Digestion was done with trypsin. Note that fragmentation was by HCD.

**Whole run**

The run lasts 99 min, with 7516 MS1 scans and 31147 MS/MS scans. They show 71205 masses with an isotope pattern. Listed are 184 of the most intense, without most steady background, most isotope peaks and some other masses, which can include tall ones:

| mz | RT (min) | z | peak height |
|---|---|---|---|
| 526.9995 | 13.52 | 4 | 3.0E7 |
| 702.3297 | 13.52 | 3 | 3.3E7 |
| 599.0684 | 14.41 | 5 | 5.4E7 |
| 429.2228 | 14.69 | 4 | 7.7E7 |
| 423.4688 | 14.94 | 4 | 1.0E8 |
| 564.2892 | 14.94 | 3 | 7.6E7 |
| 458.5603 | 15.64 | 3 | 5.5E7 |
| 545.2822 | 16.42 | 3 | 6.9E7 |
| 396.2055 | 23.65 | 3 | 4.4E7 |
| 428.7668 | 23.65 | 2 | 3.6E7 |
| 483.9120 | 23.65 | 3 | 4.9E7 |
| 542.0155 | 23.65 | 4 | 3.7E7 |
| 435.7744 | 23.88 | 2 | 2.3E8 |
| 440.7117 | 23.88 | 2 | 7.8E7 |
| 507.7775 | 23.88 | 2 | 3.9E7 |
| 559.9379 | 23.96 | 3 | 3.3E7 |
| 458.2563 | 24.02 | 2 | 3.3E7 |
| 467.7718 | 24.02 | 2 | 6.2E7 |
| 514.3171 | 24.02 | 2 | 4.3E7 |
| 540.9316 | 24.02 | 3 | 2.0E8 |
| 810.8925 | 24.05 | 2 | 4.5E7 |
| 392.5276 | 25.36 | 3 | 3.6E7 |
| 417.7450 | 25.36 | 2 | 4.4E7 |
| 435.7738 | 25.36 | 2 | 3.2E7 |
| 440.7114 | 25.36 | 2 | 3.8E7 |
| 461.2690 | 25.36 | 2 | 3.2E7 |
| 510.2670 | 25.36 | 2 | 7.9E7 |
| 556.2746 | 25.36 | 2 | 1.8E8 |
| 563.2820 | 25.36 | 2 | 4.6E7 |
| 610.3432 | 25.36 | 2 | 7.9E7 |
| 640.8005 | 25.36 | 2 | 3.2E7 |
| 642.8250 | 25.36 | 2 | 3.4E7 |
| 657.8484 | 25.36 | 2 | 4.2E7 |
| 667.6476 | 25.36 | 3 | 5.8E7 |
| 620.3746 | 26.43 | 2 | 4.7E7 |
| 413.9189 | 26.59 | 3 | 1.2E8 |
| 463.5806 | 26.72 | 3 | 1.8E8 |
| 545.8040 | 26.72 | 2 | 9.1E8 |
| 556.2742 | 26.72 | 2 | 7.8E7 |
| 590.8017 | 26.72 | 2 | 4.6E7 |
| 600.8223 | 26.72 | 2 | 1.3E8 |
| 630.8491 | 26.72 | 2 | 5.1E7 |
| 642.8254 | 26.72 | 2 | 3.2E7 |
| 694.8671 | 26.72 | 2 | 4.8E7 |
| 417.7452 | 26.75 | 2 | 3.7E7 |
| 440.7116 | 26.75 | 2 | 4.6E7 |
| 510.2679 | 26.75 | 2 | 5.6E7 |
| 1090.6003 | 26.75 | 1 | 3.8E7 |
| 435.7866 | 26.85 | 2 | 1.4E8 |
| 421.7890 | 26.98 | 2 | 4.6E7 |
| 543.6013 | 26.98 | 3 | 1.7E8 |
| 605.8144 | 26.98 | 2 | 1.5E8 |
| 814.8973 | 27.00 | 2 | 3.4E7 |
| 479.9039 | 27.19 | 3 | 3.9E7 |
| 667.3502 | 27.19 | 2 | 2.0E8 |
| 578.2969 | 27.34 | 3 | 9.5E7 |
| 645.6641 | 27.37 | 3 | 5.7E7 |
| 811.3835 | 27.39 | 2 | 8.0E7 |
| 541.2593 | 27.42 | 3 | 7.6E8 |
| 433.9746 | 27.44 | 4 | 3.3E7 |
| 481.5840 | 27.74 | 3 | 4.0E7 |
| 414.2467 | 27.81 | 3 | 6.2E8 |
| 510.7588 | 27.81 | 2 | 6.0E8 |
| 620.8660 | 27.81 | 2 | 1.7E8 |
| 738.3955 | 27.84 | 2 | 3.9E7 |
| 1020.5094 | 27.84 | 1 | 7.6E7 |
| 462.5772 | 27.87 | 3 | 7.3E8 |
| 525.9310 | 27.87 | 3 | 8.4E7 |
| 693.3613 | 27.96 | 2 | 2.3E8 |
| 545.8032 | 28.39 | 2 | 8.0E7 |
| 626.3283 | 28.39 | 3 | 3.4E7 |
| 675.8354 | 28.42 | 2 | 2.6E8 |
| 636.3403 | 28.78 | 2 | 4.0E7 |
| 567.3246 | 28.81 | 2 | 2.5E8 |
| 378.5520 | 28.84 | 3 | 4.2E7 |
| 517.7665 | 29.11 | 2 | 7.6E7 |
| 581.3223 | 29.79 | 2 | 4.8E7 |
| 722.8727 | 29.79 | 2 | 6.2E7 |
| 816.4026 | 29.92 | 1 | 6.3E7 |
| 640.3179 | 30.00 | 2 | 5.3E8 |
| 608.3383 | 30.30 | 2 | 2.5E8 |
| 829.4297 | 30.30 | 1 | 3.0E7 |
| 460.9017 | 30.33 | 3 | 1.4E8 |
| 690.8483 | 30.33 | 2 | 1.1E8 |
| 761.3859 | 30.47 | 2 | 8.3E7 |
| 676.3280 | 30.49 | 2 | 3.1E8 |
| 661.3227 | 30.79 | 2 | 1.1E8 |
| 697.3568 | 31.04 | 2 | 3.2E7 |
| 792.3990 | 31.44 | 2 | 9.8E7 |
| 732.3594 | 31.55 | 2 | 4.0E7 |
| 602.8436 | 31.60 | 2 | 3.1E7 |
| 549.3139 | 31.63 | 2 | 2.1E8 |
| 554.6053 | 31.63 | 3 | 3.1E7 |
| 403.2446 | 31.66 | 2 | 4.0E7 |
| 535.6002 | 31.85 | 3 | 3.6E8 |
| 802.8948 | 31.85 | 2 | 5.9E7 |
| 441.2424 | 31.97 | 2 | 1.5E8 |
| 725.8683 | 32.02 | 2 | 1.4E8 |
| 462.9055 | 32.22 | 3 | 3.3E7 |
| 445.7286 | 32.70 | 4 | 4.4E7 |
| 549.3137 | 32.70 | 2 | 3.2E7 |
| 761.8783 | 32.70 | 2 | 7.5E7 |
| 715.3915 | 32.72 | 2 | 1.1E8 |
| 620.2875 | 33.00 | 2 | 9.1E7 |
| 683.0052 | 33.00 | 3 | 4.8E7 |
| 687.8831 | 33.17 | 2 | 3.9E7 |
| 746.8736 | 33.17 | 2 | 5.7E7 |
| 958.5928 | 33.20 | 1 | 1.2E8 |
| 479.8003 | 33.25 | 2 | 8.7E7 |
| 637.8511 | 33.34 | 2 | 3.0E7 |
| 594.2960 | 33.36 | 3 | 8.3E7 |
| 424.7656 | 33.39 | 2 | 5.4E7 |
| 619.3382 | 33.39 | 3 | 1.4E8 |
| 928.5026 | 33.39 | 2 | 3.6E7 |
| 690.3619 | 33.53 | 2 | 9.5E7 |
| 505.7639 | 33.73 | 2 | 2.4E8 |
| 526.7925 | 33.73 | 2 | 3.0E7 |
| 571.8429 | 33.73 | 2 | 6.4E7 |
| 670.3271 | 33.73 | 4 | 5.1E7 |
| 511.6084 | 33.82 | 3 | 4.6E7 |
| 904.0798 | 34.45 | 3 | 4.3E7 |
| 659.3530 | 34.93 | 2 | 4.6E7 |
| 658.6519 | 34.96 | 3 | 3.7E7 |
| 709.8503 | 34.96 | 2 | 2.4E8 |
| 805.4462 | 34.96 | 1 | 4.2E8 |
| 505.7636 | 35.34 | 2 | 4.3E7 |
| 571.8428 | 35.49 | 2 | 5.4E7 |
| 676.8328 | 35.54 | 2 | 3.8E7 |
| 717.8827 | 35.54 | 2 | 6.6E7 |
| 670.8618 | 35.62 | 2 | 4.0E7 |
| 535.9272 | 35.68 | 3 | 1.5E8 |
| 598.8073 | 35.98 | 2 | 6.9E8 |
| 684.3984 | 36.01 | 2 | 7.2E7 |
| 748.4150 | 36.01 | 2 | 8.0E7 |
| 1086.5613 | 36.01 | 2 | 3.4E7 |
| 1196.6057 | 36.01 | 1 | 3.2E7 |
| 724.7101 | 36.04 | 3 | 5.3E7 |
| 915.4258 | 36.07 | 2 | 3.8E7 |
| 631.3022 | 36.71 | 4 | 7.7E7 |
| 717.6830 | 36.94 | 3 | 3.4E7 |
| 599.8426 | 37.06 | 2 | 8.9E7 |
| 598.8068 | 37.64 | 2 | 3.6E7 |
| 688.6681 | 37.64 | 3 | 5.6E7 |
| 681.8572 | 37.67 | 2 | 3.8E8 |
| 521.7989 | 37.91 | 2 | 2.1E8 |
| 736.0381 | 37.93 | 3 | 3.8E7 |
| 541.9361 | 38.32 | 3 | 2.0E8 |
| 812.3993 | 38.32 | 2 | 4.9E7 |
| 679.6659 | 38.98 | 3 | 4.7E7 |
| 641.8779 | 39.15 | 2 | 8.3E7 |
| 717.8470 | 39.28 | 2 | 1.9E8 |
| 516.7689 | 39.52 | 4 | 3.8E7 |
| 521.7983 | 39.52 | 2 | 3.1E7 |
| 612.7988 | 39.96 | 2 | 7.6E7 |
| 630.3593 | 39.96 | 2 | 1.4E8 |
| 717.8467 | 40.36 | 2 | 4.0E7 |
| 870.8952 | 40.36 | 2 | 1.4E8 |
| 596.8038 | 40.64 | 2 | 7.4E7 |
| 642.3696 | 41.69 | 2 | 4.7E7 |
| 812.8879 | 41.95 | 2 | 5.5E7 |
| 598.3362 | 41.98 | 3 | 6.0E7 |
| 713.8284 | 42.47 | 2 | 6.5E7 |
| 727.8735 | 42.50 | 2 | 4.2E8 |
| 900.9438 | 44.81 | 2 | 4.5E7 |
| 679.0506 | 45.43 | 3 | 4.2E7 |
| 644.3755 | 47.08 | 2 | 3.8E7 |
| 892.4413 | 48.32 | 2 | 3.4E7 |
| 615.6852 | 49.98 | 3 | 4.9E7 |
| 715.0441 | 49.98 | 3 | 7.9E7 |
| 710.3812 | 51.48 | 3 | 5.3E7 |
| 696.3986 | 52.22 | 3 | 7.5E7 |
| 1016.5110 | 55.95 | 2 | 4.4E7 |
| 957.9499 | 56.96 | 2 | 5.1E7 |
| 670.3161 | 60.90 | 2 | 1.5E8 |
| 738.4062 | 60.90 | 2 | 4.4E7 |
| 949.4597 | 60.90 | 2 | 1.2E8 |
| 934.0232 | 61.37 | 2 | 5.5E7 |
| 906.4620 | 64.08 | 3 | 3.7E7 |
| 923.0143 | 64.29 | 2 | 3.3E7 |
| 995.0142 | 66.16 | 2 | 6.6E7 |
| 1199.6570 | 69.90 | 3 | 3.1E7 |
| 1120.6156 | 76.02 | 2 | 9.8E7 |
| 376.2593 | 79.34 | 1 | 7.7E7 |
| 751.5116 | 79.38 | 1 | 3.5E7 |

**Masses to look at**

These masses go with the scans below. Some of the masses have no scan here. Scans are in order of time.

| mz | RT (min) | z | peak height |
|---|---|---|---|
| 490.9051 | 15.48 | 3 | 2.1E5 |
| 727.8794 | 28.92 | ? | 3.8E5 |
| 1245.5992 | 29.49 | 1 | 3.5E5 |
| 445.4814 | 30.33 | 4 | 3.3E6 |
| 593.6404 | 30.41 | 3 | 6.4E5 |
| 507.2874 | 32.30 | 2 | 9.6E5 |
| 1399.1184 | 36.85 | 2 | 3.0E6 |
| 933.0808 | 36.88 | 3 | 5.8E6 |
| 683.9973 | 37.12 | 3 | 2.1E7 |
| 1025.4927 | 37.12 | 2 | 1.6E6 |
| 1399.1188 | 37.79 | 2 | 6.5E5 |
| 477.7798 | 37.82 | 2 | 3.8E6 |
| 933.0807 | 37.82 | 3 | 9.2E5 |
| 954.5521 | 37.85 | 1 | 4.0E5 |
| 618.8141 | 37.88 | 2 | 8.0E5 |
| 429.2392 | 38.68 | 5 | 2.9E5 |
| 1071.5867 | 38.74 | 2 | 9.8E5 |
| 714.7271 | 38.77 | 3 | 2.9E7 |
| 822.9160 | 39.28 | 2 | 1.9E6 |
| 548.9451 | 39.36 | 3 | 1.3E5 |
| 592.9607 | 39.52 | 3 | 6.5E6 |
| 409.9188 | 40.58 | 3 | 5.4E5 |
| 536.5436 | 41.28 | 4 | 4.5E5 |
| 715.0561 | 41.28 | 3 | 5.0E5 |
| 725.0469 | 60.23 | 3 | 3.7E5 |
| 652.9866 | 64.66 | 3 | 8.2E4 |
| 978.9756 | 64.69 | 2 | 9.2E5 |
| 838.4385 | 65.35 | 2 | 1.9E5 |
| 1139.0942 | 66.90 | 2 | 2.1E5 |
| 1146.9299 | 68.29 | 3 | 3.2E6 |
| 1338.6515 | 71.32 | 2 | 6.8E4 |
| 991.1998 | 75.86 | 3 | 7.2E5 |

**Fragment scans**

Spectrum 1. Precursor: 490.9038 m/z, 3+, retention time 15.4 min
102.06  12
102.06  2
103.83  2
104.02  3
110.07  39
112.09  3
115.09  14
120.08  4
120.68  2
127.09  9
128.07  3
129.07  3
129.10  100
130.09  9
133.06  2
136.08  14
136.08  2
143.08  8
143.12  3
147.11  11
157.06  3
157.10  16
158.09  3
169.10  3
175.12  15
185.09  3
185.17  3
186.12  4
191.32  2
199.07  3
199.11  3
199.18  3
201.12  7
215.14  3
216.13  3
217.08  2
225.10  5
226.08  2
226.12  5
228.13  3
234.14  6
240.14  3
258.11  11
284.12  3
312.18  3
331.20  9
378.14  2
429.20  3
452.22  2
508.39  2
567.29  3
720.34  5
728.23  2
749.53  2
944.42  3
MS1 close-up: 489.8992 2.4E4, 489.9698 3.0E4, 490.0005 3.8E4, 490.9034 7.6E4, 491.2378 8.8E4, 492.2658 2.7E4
Best match: GVAADISHC(pam)NTPSK (medium, 70%); else something else (very low, 30%)
Peaks accounted for:
  147.11 y1
  234.14 y2
  331.20 y3
  720.34 y6
  429.20 y7++
  944.42 y8
  157.10 b2
  228.13 b3
  130.09 y1-NH3
  216.13 y2-H2O
  129.10 a2
  115.09 int(AA-CO)
  143.08 int(AA)
  185.09 int(PS)
  199.11 int(TP)
  201.12 int(IS)
  225.10 int(SH)
  258.11 int(AAD)
  110.07 imm. H

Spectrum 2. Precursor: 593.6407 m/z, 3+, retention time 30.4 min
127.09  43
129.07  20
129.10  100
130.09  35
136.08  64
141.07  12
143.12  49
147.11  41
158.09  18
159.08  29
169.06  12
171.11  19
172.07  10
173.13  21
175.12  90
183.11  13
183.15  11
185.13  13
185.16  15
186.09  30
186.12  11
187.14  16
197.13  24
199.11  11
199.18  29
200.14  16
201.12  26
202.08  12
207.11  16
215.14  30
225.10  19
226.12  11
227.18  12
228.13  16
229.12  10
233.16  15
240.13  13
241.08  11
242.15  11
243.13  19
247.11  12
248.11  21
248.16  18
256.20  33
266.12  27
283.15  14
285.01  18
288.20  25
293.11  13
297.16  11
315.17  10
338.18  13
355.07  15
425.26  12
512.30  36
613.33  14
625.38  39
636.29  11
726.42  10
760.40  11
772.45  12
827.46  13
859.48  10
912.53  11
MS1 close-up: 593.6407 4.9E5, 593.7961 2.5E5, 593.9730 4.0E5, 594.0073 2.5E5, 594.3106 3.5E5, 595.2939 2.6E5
Best match: GAHQGQGLGNSFLSHIR (high, 99%)
Peaks accounted for:
  175.12 y1
  288.20 y2
  425.26 y3
  512.30 y4
  625.38 y5
  772.45 y6
  859.48 y7
  129.07 b2
  266.12 b3
  636.29 b7
  158.09 y1-NH3
  248.11 b3-H2O
  228.13 int(GLG)
  338.18 int(LSH)

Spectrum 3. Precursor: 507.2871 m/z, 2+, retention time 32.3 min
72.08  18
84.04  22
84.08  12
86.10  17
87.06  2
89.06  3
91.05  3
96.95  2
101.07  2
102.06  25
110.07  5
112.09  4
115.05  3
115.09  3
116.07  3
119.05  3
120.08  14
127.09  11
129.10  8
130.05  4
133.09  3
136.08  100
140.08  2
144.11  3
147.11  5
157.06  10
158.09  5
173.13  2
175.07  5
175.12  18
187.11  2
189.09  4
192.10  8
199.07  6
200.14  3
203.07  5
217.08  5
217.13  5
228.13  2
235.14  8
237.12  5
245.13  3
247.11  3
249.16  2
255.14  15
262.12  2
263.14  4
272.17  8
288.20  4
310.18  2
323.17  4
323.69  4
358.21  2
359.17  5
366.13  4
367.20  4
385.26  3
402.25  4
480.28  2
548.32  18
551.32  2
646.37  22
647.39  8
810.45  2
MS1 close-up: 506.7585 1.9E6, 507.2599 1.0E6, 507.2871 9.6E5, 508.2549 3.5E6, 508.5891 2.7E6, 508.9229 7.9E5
Best match: YTVVALGYK (high, 98%)
Peaks accounted for:
  147.11 y1
  310.18 y2
  367.20 y3
  480.28 y4
  551.32 y5
  129.10 y1-H2O
  247.11 b2-H2O
  237.12 a2
  72.08 imm. V
  84.08 imm. K-NH3
  86.10 imm. L/I
  136.08 imm. Y
Likely also present: SDYVYLPR, charge 2, m/z 506.76; its peaks: y1 175.12, b2 203.07, y2 272.17, b3 366.13, y3 385.26, y4 548.32, y5 647.39, y6 810.45

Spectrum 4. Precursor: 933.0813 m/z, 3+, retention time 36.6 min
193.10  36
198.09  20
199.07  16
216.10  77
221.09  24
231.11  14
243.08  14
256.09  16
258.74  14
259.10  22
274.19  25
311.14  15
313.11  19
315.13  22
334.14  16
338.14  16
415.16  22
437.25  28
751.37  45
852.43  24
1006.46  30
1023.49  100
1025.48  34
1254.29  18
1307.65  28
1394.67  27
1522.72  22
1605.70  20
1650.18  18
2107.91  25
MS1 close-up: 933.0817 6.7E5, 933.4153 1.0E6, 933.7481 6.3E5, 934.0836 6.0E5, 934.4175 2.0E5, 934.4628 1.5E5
Best match: TNTDGTGYGSTGYGASGGGIGNTGQEYVR (fairly high, 90%)
Peaks accounted for:
  274.19 y2
  437.25 y3
  751.37 y6
  852.43 y7
  1023.49 y9
  1394.67 y14
  1522.72 y16
  216.10 b2
  1006.46 y9-NH3
  198.09 b2-H2O
  199.07 b2-NH3
  193.10 int(GY-CO)
  221.09 int(GY)
  259.10 int(SGGG)
  315.13 int(GQE)

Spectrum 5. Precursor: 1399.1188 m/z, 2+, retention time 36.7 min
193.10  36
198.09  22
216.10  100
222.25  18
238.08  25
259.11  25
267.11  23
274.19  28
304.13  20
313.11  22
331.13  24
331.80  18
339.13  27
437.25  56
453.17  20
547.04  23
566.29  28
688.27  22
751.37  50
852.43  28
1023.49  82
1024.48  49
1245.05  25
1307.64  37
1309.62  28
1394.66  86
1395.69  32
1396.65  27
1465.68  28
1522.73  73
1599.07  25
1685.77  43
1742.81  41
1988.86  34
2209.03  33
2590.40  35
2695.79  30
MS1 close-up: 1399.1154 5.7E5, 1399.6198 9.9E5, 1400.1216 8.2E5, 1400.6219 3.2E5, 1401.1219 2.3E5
Same neutral mass as scan 4, at another charge and at about the same time. Shared peaks include that scan's b2, y2, y3, y6, y7, y9, y14 and y16.
Best match: TNTDGTGYGSTGYGASGGGIGNTGQEYVR (fairly high, 90%)
Peaks accounted for:
  274.19 y2
  437.25 y3
  566.29 y4
  751.37 y6
  852.43 y7
  1023.49 y9
  1307.64 y13
  1394.66 y14
  1522.73 y16
  1685.77 y17
  1742.81 y18
  216.10 b2
  198.09 b2-H2O
  259.11 int(SGGG)
  313.11 int(NTD-H2O)
  331.13 int(NTD)

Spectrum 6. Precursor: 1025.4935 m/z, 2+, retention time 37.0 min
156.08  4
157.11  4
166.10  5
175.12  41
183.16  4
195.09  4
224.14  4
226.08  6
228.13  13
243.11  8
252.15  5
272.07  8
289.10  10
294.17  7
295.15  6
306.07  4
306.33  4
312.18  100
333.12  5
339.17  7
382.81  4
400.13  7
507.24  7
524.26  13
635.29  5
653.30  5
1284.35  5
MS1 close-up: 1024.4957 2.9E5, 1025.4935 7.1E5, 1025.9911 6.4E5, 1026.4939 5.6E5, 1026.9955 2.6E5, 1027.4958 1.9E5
Best match: LNQC(cam)QLDNINALEPDHR (fairly high, 90%)
Peaks accounted for:
  175.12 y1
  312.18 y2
  524.26 y4
  653.30 y5
  228.13 b2
  157.11 y1-H2O
  295.15 y2-NH3
  635.29 y5-H2O
  339.17 b3-NH3
  243.11 int(NQ)
  289.10 int(QC(cam))

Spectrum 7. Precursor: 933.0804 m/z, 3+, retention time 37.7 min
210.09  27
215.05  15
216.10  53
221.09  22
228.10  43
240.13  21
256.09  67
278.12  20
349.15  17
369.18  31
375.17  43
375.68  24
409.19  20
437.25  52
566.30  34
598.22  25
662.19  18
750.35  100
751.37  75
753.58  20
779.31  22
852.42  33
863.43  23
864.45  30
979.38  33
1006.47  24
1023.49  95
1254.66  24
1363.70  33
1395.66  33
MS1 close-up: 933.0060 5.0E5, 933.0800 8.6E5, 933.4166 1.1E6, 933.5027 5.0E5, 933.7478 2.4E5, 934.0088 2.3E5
The same precursor as scan 4. Recurring here: that scan's b2, y3, y6, y7 and y9.
Best match: TNTDGTGYGSTGYGASGGGIGNTGQEYVR (low, 60%); else something else (low, 40%)
Peaks accounted for:
  437.25 y3
  566.30 y4
  751.37 y6
  852.42 y7
  1023.49 y9
  216.10 b2
  1006.47 y9-NH3
  278.12 int(GYG)

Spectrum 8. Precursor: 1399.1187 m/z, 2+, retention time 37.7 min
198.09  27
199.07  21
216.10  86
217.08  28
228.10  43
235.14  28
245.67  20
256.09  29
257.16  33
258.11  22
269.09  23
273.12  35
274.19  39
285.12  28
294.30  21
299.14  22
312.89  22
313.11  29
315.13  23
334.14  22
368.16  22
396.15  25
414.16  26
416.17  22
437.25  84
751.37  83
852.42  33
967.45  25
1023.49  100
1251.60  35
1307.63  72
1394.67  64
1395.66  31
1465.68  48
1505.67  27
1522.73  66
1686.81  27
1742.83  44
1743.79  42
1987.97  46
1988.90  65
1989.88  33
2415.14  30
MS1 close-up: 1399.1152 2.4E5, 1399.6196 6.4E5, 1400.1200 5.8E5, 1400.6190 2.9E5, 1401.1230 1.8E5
Same precursor as scan 5. Shared peaks include that scan's y3, y6, y7, y9, y13, y14, y16 and y18.
Best match: TNTDGTGYGSTGYGASGGGIGNTGQEYVR (fairly high, 90%)
Peaks accounted for:
  274.19 y2
  437.25 y3
  751.37 y6
  852.42 y7
  1023.49 y9
  1307.63 y13
  1394.67 y14
  1522.73 y16
  1742.83 y18
  216.10 b2
  257.16 y2-NH3
  198.09 b2-H2O
  199.07 b2-NH3
  299.14 b3-H2O
  414.16 b4-H2O
  217.08 int(TD)
  258.11 int(QE)
  273.12 int(GNT)
  315.13 int(GQE)

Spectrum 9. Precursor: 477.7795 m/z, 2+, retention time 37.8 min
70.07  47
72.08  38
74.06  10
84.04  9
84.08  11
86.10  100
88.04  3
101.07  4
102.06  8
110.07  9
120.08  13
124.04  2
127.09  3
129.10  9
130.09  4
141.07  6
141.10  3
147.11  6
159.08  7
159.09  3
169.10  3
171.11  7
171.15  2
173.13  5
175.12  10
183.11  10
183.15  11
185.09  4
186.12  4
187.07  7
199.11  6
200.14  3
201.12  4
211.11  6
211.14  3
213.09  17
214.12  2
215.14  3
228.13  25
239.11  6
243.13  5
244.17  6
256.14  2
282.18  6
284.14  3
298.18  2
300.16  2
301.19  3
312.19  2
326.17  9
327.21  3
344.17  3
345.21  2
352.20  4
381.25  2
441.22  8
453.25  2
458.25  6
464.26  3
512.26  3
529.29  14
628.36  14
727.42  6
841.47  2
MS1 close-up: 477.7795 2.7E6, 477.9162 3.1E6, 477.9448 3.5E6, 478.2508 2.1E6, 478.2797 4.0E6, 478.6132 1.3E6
Best match: LNVVAPWR (high, 99%)
Peaks accounted for:
  175.12 y1
  458.25 y3
  529.29 y4
  628.36 y5
  727.42 y6
  841.47 y7
  228.13 b2
  327.21 b3
  344.17 y2-NH3
  441.22 y3-NH3
  512.26 y4-NH3
  211.11 b2-NH3
  200.14 a2
  141.10 int(AP-CO)
  169.10 int(AP)
  171.11 int(VA)
  186.12 int(NV-CO)
  214.12 int(NV)
  256.14 int(PW-CO)
  284.14 int(PW)
  70.07 imm. P
  72.08 imm. V
  86.10 imm. L/I
  159.09 imm. W

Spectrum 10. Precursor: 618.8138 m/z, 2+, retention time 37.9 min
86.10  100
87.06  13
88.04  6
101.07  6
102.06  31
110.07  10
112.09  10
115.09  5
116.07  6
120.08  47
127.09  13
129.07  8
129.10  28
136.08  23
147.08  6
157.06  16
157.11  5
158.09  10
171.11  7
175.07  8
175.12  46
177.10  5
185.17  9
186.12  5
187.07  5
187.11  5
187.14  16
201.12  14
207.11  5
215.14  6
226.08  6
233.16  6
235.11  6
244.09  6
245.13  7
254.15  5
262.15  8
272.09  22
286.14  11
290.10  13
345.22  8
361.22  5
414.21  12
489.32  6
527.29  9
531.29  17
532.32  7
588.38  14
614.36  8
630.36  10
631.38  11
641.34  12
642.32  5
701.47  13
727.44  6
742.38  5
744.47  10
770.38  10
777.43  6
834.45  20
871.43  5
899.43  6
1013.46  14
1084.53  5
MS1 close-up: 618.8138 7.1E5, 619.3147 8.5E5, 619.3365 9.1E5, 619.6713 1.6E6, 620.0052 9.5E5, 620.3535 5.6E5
Best match: SSDLGFVGEVAR (high, 99%)
Peaks accounted for:
  175.12 y1
  345.22 y3
  531.29 y5
  630.36 y6
  834.45 y8
  175.07 b2
  290.10 b3
  157.11 y1-H2O
  158.09 y1-NH3
  157.06 b2-H2O
  272.09 b3-H2O
  147.08 a2
  171.11 int(LG)
  187.07 int(GE)
  286.14 int(DLG)
  86.10 imm. L/I
  88.04 imm. D
  102.06 imm. E
  112.09 imm. R-NH3
  120.08 imm. F

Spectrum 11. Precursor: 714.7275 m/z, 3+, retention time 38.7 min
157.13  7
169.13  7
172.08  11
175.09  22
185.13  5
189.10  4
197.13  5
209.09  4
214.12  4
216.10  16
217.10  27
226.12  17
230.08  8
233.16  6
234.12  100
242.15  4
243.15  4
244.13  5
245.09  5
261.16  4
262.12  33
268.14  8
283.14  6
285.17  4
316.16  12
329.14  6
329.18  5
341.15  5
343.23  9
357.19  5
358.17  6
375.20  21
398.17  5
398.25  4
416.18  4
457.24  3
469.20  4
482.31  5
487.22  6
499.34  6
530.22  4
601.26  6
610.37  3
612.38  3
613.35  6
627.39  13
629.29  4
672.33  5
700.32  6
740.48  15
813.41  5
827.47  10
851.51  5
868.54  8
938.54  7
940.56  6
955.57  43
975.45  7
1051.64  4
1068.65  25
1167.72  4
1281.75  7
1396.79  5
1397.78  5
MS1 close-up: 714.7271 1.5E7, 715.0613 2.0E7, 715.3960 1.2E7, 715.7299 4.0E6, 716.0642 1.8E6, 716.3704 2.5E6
Best match: NFLAGDKDNVISQIQRPVK (high, 99%)
Peaks accounted for:
  343.23 y3
  627.39 y5
  740.48 y6
  868.54 y7
  955.57 y8
  1068.65 y9
  1167.72 y10
  1281.75 y11
  1396.79 y12
  262.12 b2
  375.20 b3
  975.45 b9
  482.31 y4-NH3
  610.37 y5-NH3
  851.51 y7-NH3
  938.54 y8-NH3
  245.09 b2-NH3
  358.17 b3-NH3
  601.26 b6-NH3
  813.41 b15-H2O++
  234.12 a2
  157.13 int(LA-CO)
  169.13 int(PV-CO)
  185.13 int(LA)
  197.13 int(PV)
  214.12 int(NV)
  216.10 int(SQ)
  230.08 int(DN)
  233.16 int(FL-CO)
  242.15 int(QI)
  244.13 int(DK)
  261.16 int(FL)
  285.17 int(QR)
  329.14 int(DNV)
  329.18 int(ISQ)
  398.25 int(IQR)
  416.18 int(GDKD)
  457.24 int(KDNV)
  1397.78 y12 M+1

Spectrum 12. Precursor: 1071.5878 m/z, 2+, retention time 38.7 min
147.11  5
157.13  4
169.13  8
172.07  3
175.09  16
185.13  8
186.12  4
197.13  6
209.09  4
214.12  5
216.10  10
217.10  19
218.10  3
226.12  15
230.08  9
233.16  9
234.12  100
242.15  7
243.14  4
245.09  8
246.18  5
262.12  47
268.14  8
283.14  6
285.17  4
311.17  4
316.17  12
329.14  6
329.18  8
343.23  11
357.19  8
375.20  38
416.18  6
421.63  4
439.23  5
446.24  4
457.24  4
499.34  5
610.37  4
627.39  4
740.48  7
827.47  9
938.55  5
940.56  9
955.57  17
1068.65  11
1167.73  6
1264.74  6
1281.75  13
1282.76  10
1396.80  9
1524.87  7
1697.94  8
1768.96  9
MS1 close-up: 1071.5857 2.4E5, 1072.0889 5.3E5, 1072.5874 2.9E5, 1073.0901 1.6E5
Same neutral mass as scan 11, in a different charge state and at about the same time. Recurring here: that scan's y3, y5, y6, y8, y9, y10, y11 and y12.
Best match: NFLAGDKDNVISQIQRPVK (high, 99%)
Peaks accounted for:
  147.11 y1
  246.18 y2
  343.23 y3
  499.34 y4
  627.39 y5
  740.48 y6
  955.57 y8
  1068.65 y9
  1167.73 y10
  1281.75 y11
  1396.80 y12
  1524.87 y13
  262.12 b2
  375.20 b3
  446.24 b4
  610.37 y5-NH3
  938.55 y8-NH3
  1264.74 y11-NH3
  245.09 b2-NH3
  357.19 b3-H2O
  234.12 a2
  157.13 int(LA-CO)
  169.13 int(PV-CO)
  185.13 int(LA)
  186.12 int(NV-CO)
  197.13 int(PV)
  214.12 int(NV)
  216.10 int(SQ)
  230.08 int(DN)
  242.15 int(QI)
  285.17 int(QR)
  329.14 int(DNV)
  329.18 int(ISQ)
  416.18 int(GDKD)
  457.24 int(KDNV)

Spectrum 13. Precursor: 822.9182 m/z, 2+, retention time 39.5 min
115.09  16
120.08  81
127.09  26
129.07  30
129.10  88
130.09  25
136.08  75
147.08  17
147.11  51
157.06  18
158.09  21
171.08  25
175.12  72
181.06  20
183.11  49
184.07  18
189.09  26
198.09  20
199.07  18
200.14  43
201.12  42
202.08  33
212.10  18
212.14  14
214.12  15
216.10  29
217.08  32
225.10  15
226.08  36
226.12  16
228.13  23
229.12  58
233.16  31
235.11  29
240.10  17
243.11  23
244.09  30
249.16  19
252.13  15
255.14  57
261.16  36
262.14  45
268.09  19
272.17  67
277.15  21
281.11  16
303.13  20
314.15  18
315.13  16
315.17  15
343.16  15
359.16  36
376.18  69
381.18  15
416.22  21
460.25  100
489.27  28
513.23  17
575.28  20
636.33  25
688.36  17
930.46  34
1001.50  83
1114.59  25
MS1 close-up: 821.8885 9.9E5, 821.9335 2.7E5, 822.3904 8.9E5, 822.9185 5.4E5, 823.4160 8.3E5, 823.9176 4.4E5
Best match: LDTSNIANQLDSTPR (fairly high, 90%)
Peaks accounted for:
  175.12 y1
  272.17 y2
  460.25 y4
  575.28 y5
  688.36 y6
  930.46 y8
  1001.50 y9
  1114.59 y10
  229.12 b2
  158.09 y1-NH3
  255.14 y2-NH3
  513.23 b5-H2O
  201.12 a2
  303.13 int(TSN)
  314.15 int(ANQ)
  315.17 int(SNI)

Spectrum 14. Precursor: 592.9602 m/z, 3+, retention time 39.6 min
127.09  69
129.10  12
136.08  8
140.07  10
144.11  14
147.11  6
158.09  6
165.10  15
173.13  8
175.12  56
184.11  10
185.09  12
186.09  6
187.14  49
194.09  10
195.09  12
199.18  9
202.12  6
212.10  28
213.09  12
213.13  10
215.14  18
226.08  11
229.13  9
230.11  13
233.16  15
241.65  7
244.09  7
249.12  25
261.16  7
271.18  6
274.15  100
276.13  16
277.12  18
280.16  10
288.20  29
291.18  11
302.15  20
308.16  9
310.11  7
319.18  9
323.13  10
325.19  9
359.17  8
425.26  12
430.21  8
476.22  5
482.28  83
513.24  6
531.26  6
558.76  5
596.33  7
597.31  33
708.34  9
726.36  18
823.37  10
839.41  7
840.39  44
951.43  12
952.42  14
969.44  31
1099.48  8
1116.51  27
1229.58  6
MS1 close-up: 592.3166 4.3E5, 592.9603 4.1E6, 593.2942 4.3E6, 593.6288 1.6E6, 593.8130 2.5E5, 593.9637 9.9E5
Best match: RFQTLYENENGHIR (medium, 80%); else something else (very low, 20%)
Peaks accounted for:
  175.12 y1
  288.20 y2
  425.26 y3
  213.13 y3++
  482.28 y4
  241.65 y4++
  839.41 y7
  158.09 y1-NH3
  271.18 y2-NH3
  708.34 y6-NH3
  951.43 y8-NH3
  476.22 y8-NH3++
  136.08 imm. Y

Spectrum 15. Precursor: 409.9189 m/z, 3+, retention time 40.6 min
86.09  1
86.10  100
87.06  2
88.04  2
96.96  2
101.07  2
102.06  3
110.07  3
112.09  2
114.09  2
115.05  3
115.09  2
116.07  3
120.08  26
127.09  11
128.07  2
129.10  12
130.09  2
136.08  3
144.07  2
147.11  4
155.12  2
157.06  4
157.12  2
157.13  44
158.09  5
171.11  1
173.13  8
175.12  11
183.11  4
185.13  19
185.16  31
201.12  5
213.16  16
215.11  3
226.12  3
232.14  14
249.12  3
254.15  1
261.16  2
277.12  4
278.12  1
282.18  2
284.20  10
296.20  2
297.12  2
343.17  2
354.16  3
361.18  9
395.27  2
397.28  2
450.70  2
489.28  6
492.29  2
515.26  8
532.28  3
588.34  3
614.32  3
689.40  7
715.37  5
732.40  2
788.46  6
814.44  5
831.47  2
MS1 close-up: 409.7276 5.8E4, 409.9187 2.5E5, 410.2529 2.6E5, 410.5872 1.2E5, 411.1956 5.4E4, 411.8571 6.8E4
Best match: AIVIVTVK(carb)EGR (fairly high, 90%)
Peaks accounted for:
  175.12 y1
  232.14 y2
  361.18 y3
  532.28 y4
  732.40 y6
  831.47 y7
  185.13 b2
  284.20 b3
  397.28 b4
  158.09 y1-NH3
  215.11 y2-NH3
  343.17 y3-H2O
  515.26 y4-NH3
  614.32 y5-NH3
  715.37 y6-NH3
  814.44 y7-NH3
  157.13 a2
  173.13 int(VT-CO)
  183.11 int(VT-H2O)
  185.16 int(IV-CO)
  201.12 int(VT)
  213.16 int(IV)
  86.10 imm. L/I
  102.06 imm. E
  112.09 imm. R-NH3

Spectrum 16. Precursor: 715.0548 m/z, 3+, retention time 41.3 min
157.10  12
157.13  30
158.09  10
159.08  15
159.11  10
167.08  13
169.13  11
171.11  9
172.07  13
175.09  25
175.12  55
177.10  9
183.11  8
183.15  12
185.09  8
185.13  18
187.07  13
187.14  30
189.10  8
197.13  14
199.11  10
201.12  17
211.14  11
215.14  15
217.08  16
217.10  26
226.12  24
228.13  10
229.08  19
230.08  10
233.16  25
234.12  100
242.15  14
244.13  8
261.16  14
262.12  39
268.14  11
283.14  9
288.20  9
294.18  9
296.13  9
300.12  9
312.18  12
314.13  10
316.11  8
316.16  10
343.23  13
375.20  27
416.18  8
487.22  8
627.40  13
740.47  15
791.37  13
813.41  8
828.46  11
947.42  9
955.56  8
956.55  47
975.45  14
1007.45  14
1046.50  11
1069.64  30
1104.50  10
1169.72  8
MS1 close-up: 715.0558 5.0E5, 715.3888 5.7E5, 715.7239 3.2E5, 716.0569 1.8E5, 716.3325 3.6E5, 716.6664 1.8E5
Relative to scan 12, this peptide measures about 0.98 Da heavier. Recurring here: scan 12's b2, b3, y3, y5 and y6. Shifted by that mass: scan 12's y8 to 956.55, y9 to 1069.64.
Best match: NFLAGDKDNVISQ(deam)IQRPVK (fairly high, 85%); else something else (very low, 15%)
Peaks accounted for:
  343.23 y3
  627.40 y5
  740.47 y6
  956.55 y8
  1069.64 y9
  262.12 b2
  375.20 b3
  975.45 b9
  234.12 a2
  242.15 int(LAG)
  416.18 int(GDKD)

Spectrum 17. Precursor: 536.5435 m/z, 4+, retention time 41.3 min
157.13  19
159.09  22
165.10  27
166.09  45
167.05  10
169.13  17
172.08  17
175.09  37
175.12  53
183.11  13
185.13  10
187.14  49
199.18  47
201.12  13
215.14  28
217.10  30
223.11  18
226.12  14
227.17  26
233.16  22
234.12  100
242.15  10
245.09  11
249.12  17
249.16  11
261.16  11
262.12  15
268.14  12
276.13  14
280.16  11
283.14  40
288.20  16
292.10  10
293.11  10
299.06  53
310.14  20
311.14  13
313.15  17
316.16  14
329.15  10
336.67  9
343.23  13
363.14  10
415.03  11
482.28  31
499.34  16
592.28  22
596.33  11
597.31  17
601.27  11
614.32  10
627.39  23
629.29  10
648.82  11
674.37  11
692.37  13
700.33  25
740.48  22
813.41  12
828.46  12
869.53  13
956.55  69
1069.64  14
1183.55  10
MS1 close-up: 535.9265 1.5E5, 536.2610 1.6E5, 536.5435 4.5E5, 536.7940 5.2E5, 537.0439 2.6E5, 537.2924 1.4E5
The same neutral mass as scan 16, in a different charge state and at about the same time. Shared peaks include that scan's b2, y3, y5, y6, y8 and y9.
Best match: NFLAGDKDNVISQ(deam)IQRPVK (fairly high, 90%)
Peaks accounted for:
  343.23 y3
  499.34 y4
  627.39 y5
  740.48 y6
  869.53 y7
  956.55 y8
  1069.64 y9
  262.12 b2
  245.09 b2-NH3
  601.27 b6-NH3
  234.12 a2
  242.15 int(LAG)
  329.15 int(DNV)

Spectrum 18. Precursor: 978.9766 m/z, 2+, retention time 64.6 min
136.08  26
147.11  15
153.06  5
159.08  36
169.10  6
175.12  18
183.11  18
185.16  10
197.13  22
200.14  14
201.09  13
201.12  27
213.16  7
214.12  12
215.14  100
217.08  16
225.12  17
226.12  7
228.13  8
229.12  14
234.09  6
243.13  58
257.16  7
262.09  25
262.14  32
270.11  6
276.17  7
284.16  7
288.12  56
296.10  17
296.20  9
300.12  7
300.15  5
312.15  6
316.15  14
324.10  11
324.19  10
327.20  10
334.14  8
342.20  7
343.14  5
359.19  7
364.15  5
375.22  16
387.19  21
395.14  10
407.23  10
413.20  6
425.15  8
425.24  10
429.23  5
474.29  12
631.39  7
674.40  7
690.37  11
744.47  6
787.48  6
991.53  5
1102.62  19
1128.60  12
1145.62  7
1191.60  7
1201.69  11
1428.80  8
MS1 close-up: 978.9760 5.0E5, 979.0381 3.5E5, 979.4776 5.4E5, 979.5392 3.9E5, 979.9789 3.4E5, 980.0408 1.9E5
Best match: ELVTC(cam)YAESTLSEVIDK (high, 99%)
Peaks accounted for:
  147.11 y1
  262.14 y2
  375.22 y3
  474.29 y4
  690.37 y6
  991.53 y9
  1191.60 y11
  243.13 b2
  342.20 b3
  225.12 b2-H2O
  324.19 b3-H2O
  425.24 b4-H2O
  215.14 a2
  270.11 int(AES-H2O)
  288.12 int(AES)
  316.15 int(SEV)
  364.15 int(YAE)
  395.14 int(C(cam)YA)
  425.15 int(TC(cam)Y)
  429.23 int(LSEV)
  136.08 imm. Y

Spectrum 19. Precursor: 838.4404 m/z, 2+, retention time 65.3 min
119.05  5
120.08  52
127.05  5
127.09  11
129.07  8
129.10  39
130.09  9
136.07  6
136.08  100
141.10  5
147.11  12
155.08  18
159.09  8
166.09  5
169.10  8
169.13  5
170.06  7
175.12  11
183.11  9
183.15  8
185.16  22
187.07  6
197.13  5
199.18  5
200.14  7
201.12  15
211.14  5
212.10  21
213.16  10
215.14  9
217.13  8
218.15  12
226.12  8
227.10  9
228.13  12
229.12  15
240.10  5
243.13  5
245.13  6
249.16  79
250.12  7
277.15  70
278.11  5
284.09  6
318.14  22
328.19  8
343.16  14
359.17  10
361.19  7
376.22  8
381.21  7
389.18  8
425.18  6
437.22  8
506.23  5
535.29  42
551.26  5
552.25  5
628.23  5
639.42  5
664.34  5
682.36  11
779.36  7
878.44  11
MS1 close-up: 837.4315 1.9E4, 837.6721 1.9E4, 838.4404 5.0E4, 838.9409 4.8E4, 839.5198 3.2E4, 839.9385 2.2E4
Best match: YLIVDINYFPGYAK (low, 50%); else YLVIDINYFPGYAK (very low, 30%); else something else (very low, 20%)
The evidence is split between these peptides.
Peaks accounted for under the best match:
  147.11 y1
  218.15 y2
  381.21 y3
  535.29 y5
  682.36 y6
  277.15 b2
  129.10 y1-H2O
  130.09 y1-NH3
  200.14 y2-H2O
  201.12 y2-NH3
  249.16 a2
  127.09 int(PG-CO)
  155.08 int(PG)
  185.16 int(IV-CO)
  213.16 int(IV)
  217.13 int(FP-CO)
  228.13 int(IN)
  229.12 int(DI)
  245.13 int(FP)
  250.12 int(NY-CO)
  278.11 int(NY)
  318.14 int(PGY)
  328.19 int(IVD)
  343.16 int(DIN)
  389.18 int(PGYA)
  425.18 int(NYF)
  120.08 imm. F
  136.08 imm. Y

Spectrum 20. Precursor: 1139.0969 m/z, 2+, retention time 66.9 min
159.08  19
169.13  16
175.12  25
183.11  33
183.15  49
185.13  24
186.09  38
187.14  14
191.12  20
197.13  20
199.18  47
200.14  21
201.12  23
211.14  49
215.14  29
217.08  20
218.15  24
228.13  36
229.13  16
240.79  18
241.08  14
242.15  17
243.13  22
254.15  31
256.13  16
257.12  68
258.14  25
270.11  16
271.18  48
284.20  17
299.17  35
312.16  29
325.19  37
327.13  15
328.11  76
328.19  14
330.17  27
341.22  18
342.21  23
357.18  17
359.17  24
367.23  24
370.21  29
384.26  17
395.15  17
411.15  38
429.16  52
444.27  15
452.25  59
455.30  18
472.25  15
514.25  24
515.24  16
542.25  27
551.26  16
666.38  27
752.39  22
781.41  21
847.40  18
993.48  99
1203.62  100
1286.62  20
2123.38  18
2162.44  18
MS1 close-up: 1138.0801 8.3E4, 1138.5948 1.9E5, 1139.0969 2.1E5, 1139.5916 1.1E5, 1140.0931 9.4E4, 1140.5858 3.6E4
Best match: LLGGAAFDATGVPLPDDTLSFAK at M+1 (fairly high, 90%)
Peaks accounted for:
  218.15 y2
  452.25 y4
  666.38 y6
  781.41 y7
  993.48 y9
  1203.62 y11
  284.20 b3
  341.22 b4
  200.14 y2-H2O
  201.12 y2-NH3
  199.18 a2
  186.09 int(GGA)
  228.13 int(LGG)
  254.15 int(GVP)
  257.12 int(GGAA)
  258.14 int(TGV)
  299.17 int(LGGA)
  312.16 int(DTL-H2O)
  328.11 int(PDD)
  330.17 int(DTL)
  367.23 int(GVPL)
  429.16 int(PDDT)
  542.25 int(PDDTL)

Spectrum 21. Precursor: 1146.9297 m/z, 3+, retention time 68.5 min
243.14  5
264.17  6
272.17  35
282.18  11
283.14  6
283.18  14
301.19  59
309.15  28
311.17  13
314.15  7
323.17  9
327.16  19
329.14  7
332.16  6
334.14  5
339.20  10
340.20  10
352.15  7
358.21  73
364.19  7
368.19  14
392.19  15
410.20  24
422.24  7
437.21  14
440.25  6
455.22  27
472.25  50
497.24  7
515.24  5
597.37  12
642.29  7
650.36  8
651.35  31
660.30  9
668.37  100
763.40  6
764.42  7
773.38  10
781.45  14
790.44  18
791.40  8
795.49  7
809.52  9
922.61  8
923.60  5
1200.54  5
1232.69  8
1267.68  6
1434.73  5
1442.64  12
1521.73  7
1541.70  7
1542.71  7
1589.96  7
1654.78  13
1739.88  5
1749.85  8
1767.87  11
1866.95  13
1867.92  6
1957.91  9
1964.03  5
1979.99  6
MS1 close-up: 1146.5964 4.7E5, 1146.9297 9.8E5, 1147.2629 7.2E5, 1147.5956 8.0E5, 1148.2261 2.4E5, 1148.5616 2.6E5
Best match: LPAGTTSYLVNQDDEEDLRLVDLVIPVNGPGK at M+1 (low, 55%); else LPAGTTSYLVN(deam)QDDEEDLRLVDLVIPVNGPGK (very low, 20%); else LPAGTTSYLVNQ(deam)DDEEDLRLVDLVIPVNGPGK (very low, 10%); else something else (very low, 15%)
Peaks accounted for under the best match:
  301.19 y3
  358.21 y4
  472.25 y5
  668.37 y7
  1589.96 y15
  795.49 y15++
  282.18 b3
  339.20 b4
  440.25 b5
  283.18 y3-H2O
  340.20 y4-H2O
  455.22 y5-NH3
  651.35 y7-NH3
  764.42 y8-NH3
  264.17 b3-H2O
  422.24 b5-H2O
  773.38 b8-H2O
  311.17 int(PVN)
  327.16 int(PAGT)
  334.14 int(TSY-H2O)
  352.15 int(TSY)
  364.19 int(SYL)
  368.19 int(PVNG)
  515.24 int(PAGTTS)

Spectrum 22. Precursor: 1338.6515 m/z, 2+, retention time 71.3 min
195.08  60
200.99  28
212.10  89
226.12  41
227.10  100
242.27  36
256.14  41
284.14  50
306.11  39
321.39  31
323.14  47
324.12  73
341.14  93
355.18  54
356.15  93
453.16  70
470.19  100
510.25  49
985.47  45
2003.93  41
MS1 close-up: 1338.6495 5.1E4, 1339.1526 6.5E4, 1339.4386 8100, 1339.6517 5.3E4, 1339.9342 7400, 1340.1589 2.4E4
Best match: NPEEIPWASTGADIIVESTGVFTDK (low, 60%); else something else (low, 40%)
Peaks accounted for:
  510.25 y4
  212.10 b2
  341.14 b3
  470.19 b4
  195.08 b2-NH3
  323.14 b3-H2O
  324.12 b3-NH3
  453.16 b4-NH3
  227.10 int(PE)
  284.14 int(PW)
  355.18 int(PWA)
  356.15 int(PEE)

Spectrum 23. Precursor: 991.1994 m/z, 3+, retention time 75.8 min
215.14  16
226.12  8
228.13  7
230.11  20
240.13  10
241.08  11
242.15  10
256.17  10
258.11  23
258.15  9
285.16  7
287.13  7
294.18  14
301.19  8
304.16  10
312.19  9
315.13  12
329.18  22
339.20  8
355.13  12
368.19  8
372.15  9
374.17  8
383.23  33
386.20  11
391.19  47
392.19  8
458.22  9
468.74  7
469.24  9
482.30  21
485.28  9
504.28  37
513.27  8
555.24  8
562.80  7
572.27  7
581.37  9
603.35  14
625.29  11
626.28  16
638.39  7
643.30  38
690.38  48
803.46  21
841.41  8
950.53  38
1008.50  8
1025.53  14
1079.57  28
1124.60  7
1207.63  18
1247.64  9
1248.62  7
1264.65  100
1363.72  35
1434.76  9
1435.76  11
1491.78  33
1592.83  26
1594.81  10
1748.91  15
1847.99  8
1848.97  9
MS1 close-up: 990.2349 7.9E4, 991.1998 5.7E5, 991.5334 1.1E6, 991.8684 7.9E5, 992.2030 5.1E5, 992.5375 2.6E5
Best match: SLQENAPTLAVVGVTGAVGQEFLSVLSER (high, 99%)
Peaks accounted for:
  304.16 y2
  391.19 y3
  504.28 y4
  603.35 y5
  690.38 y6
  803.46 y7
  950.53 y8
  1079.57 y9
  1207.63 y10
  1264.65 y11
  1363.72 y12
  1434.76 y13
  1491.78 y14
  1592.83 y15
  1748.91 y17
  1847.99 y18
  329.18 b3
  458.22 b4
  572.27 b5
  643.30 b6
  1025.53 b10
  1124.60 b11
  287.13 y2-NH3
  374.17 y3-NH3
  1247.64 y11-NH3
  555.24 b5-NH3
  625.29 b6-H2O
  626.28 b6-NH3
  1008.50 b10-NH3
  301.19 a3
  215.14 int(TL)
  228.13 int(GAV)
  230.11 int(TGA)
  240.13 int(GVT-H2O)
  242.15 int(LQ)
  256.17 int(VVG)
  258.11 int(QE)
  258.15 int(GVT)
  285.16 int(VGQ)
  294.18 int(PTL-H2O)
  312.19 int(PTL)
  315.13 int(ENA)
  372.15 int(QEN)
  383.23 int(APTL)
  482.30 int(PTLAV)
  581.37 int(PTLAVV)
  1435.76 y13 M+1

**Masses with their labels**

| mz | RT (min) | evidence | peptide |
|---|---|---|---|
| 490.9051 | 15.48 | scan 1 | GVAADISHC(pam)NTPSK (uncertain) |
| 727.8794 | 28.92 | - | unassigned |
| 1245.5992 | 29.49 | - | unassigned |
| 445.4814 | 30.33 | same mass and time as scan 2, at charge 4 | GAHQGQGLGNSFLSHIR |
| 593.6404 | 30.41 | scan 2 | GAHQGQGLGNSFLSHIR |
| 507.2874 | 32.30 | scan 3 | YTVVALGYK |
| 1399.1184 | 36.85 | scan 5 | TNTDGTGYGSTGYGASGGGIGNTGQEYVR |
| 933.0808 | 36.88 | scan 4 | TNTDGTGYGSTGYGASGGGIGNTGQEYVR |
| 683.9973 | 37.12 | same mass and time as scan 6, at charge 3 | LNQC(cam)QLDNINALEPDHR |
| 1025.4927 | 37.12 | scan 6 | LNQC(cam)QLDNINALEPDHR |
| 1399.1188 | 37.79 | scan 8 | TNTDGTGYGSTGYGASGGGIGNTGQEYVR |
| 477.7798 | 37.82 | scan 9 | LNVVAPWR |
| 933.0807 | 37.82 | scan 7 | TNTDGTGYGSTGYGASGGGIGNTGQEYVR (uncertain) |
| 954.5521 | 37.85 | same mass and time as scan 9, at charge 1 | LNVVAPWR |
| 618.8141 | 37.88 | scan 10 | SSDLGFVGEVAR |
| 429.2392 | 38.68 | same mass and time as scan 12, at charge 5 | NFLAGDKDNVISQIQRPVK |
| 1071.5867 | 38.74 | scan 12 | NFLAGDKDNVISQIQRPVK |
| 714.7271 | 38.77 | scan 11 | NFLAGDKDNVISQIQRPVK |
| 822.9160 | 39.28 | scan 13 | LDTSNIANQLDSTPR |
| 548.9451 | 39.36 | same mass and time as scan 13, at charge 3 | LDTSNIANQLDSTPR |
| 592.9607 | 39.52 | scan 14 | RFQTLYENENGHIR (uncertain) |
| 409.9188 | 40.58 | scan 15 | AIVIVTVK(carb)EGR |
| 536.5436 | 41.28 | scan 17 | NFLAGDKDNVISQ(deam)IQRPVK |
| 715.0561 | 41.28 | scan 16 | NFLAGDKDNVISQ(deam)IQRPVK |
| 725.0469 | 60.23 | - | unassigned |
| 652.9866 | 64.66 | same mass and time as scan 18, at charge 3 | ELVTC(cam)YAESTLSEVIDK |
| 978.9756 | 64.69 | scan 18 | ELVTC(cam)YAESTLSEVIDK |
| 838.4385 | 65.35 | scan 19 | YLIVDINYFPGYAK (uncertain) |
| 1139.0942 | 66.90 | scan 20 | LLGGAAFDATGVPLPDDTLSFAK at M+1 |
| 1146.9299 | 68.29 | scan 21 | LPAGTTSYLVNQDDEEDLRLVDLVIPVNGPGK at M+1 (modification uncertain) |
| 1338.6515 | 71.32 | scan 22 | NPEEIPWASTGADIIVESTGVFTDK (uncertain) |
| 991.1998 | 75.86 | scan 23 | SLQENAPTLAVVGVTGAVGQEFLSVLSER |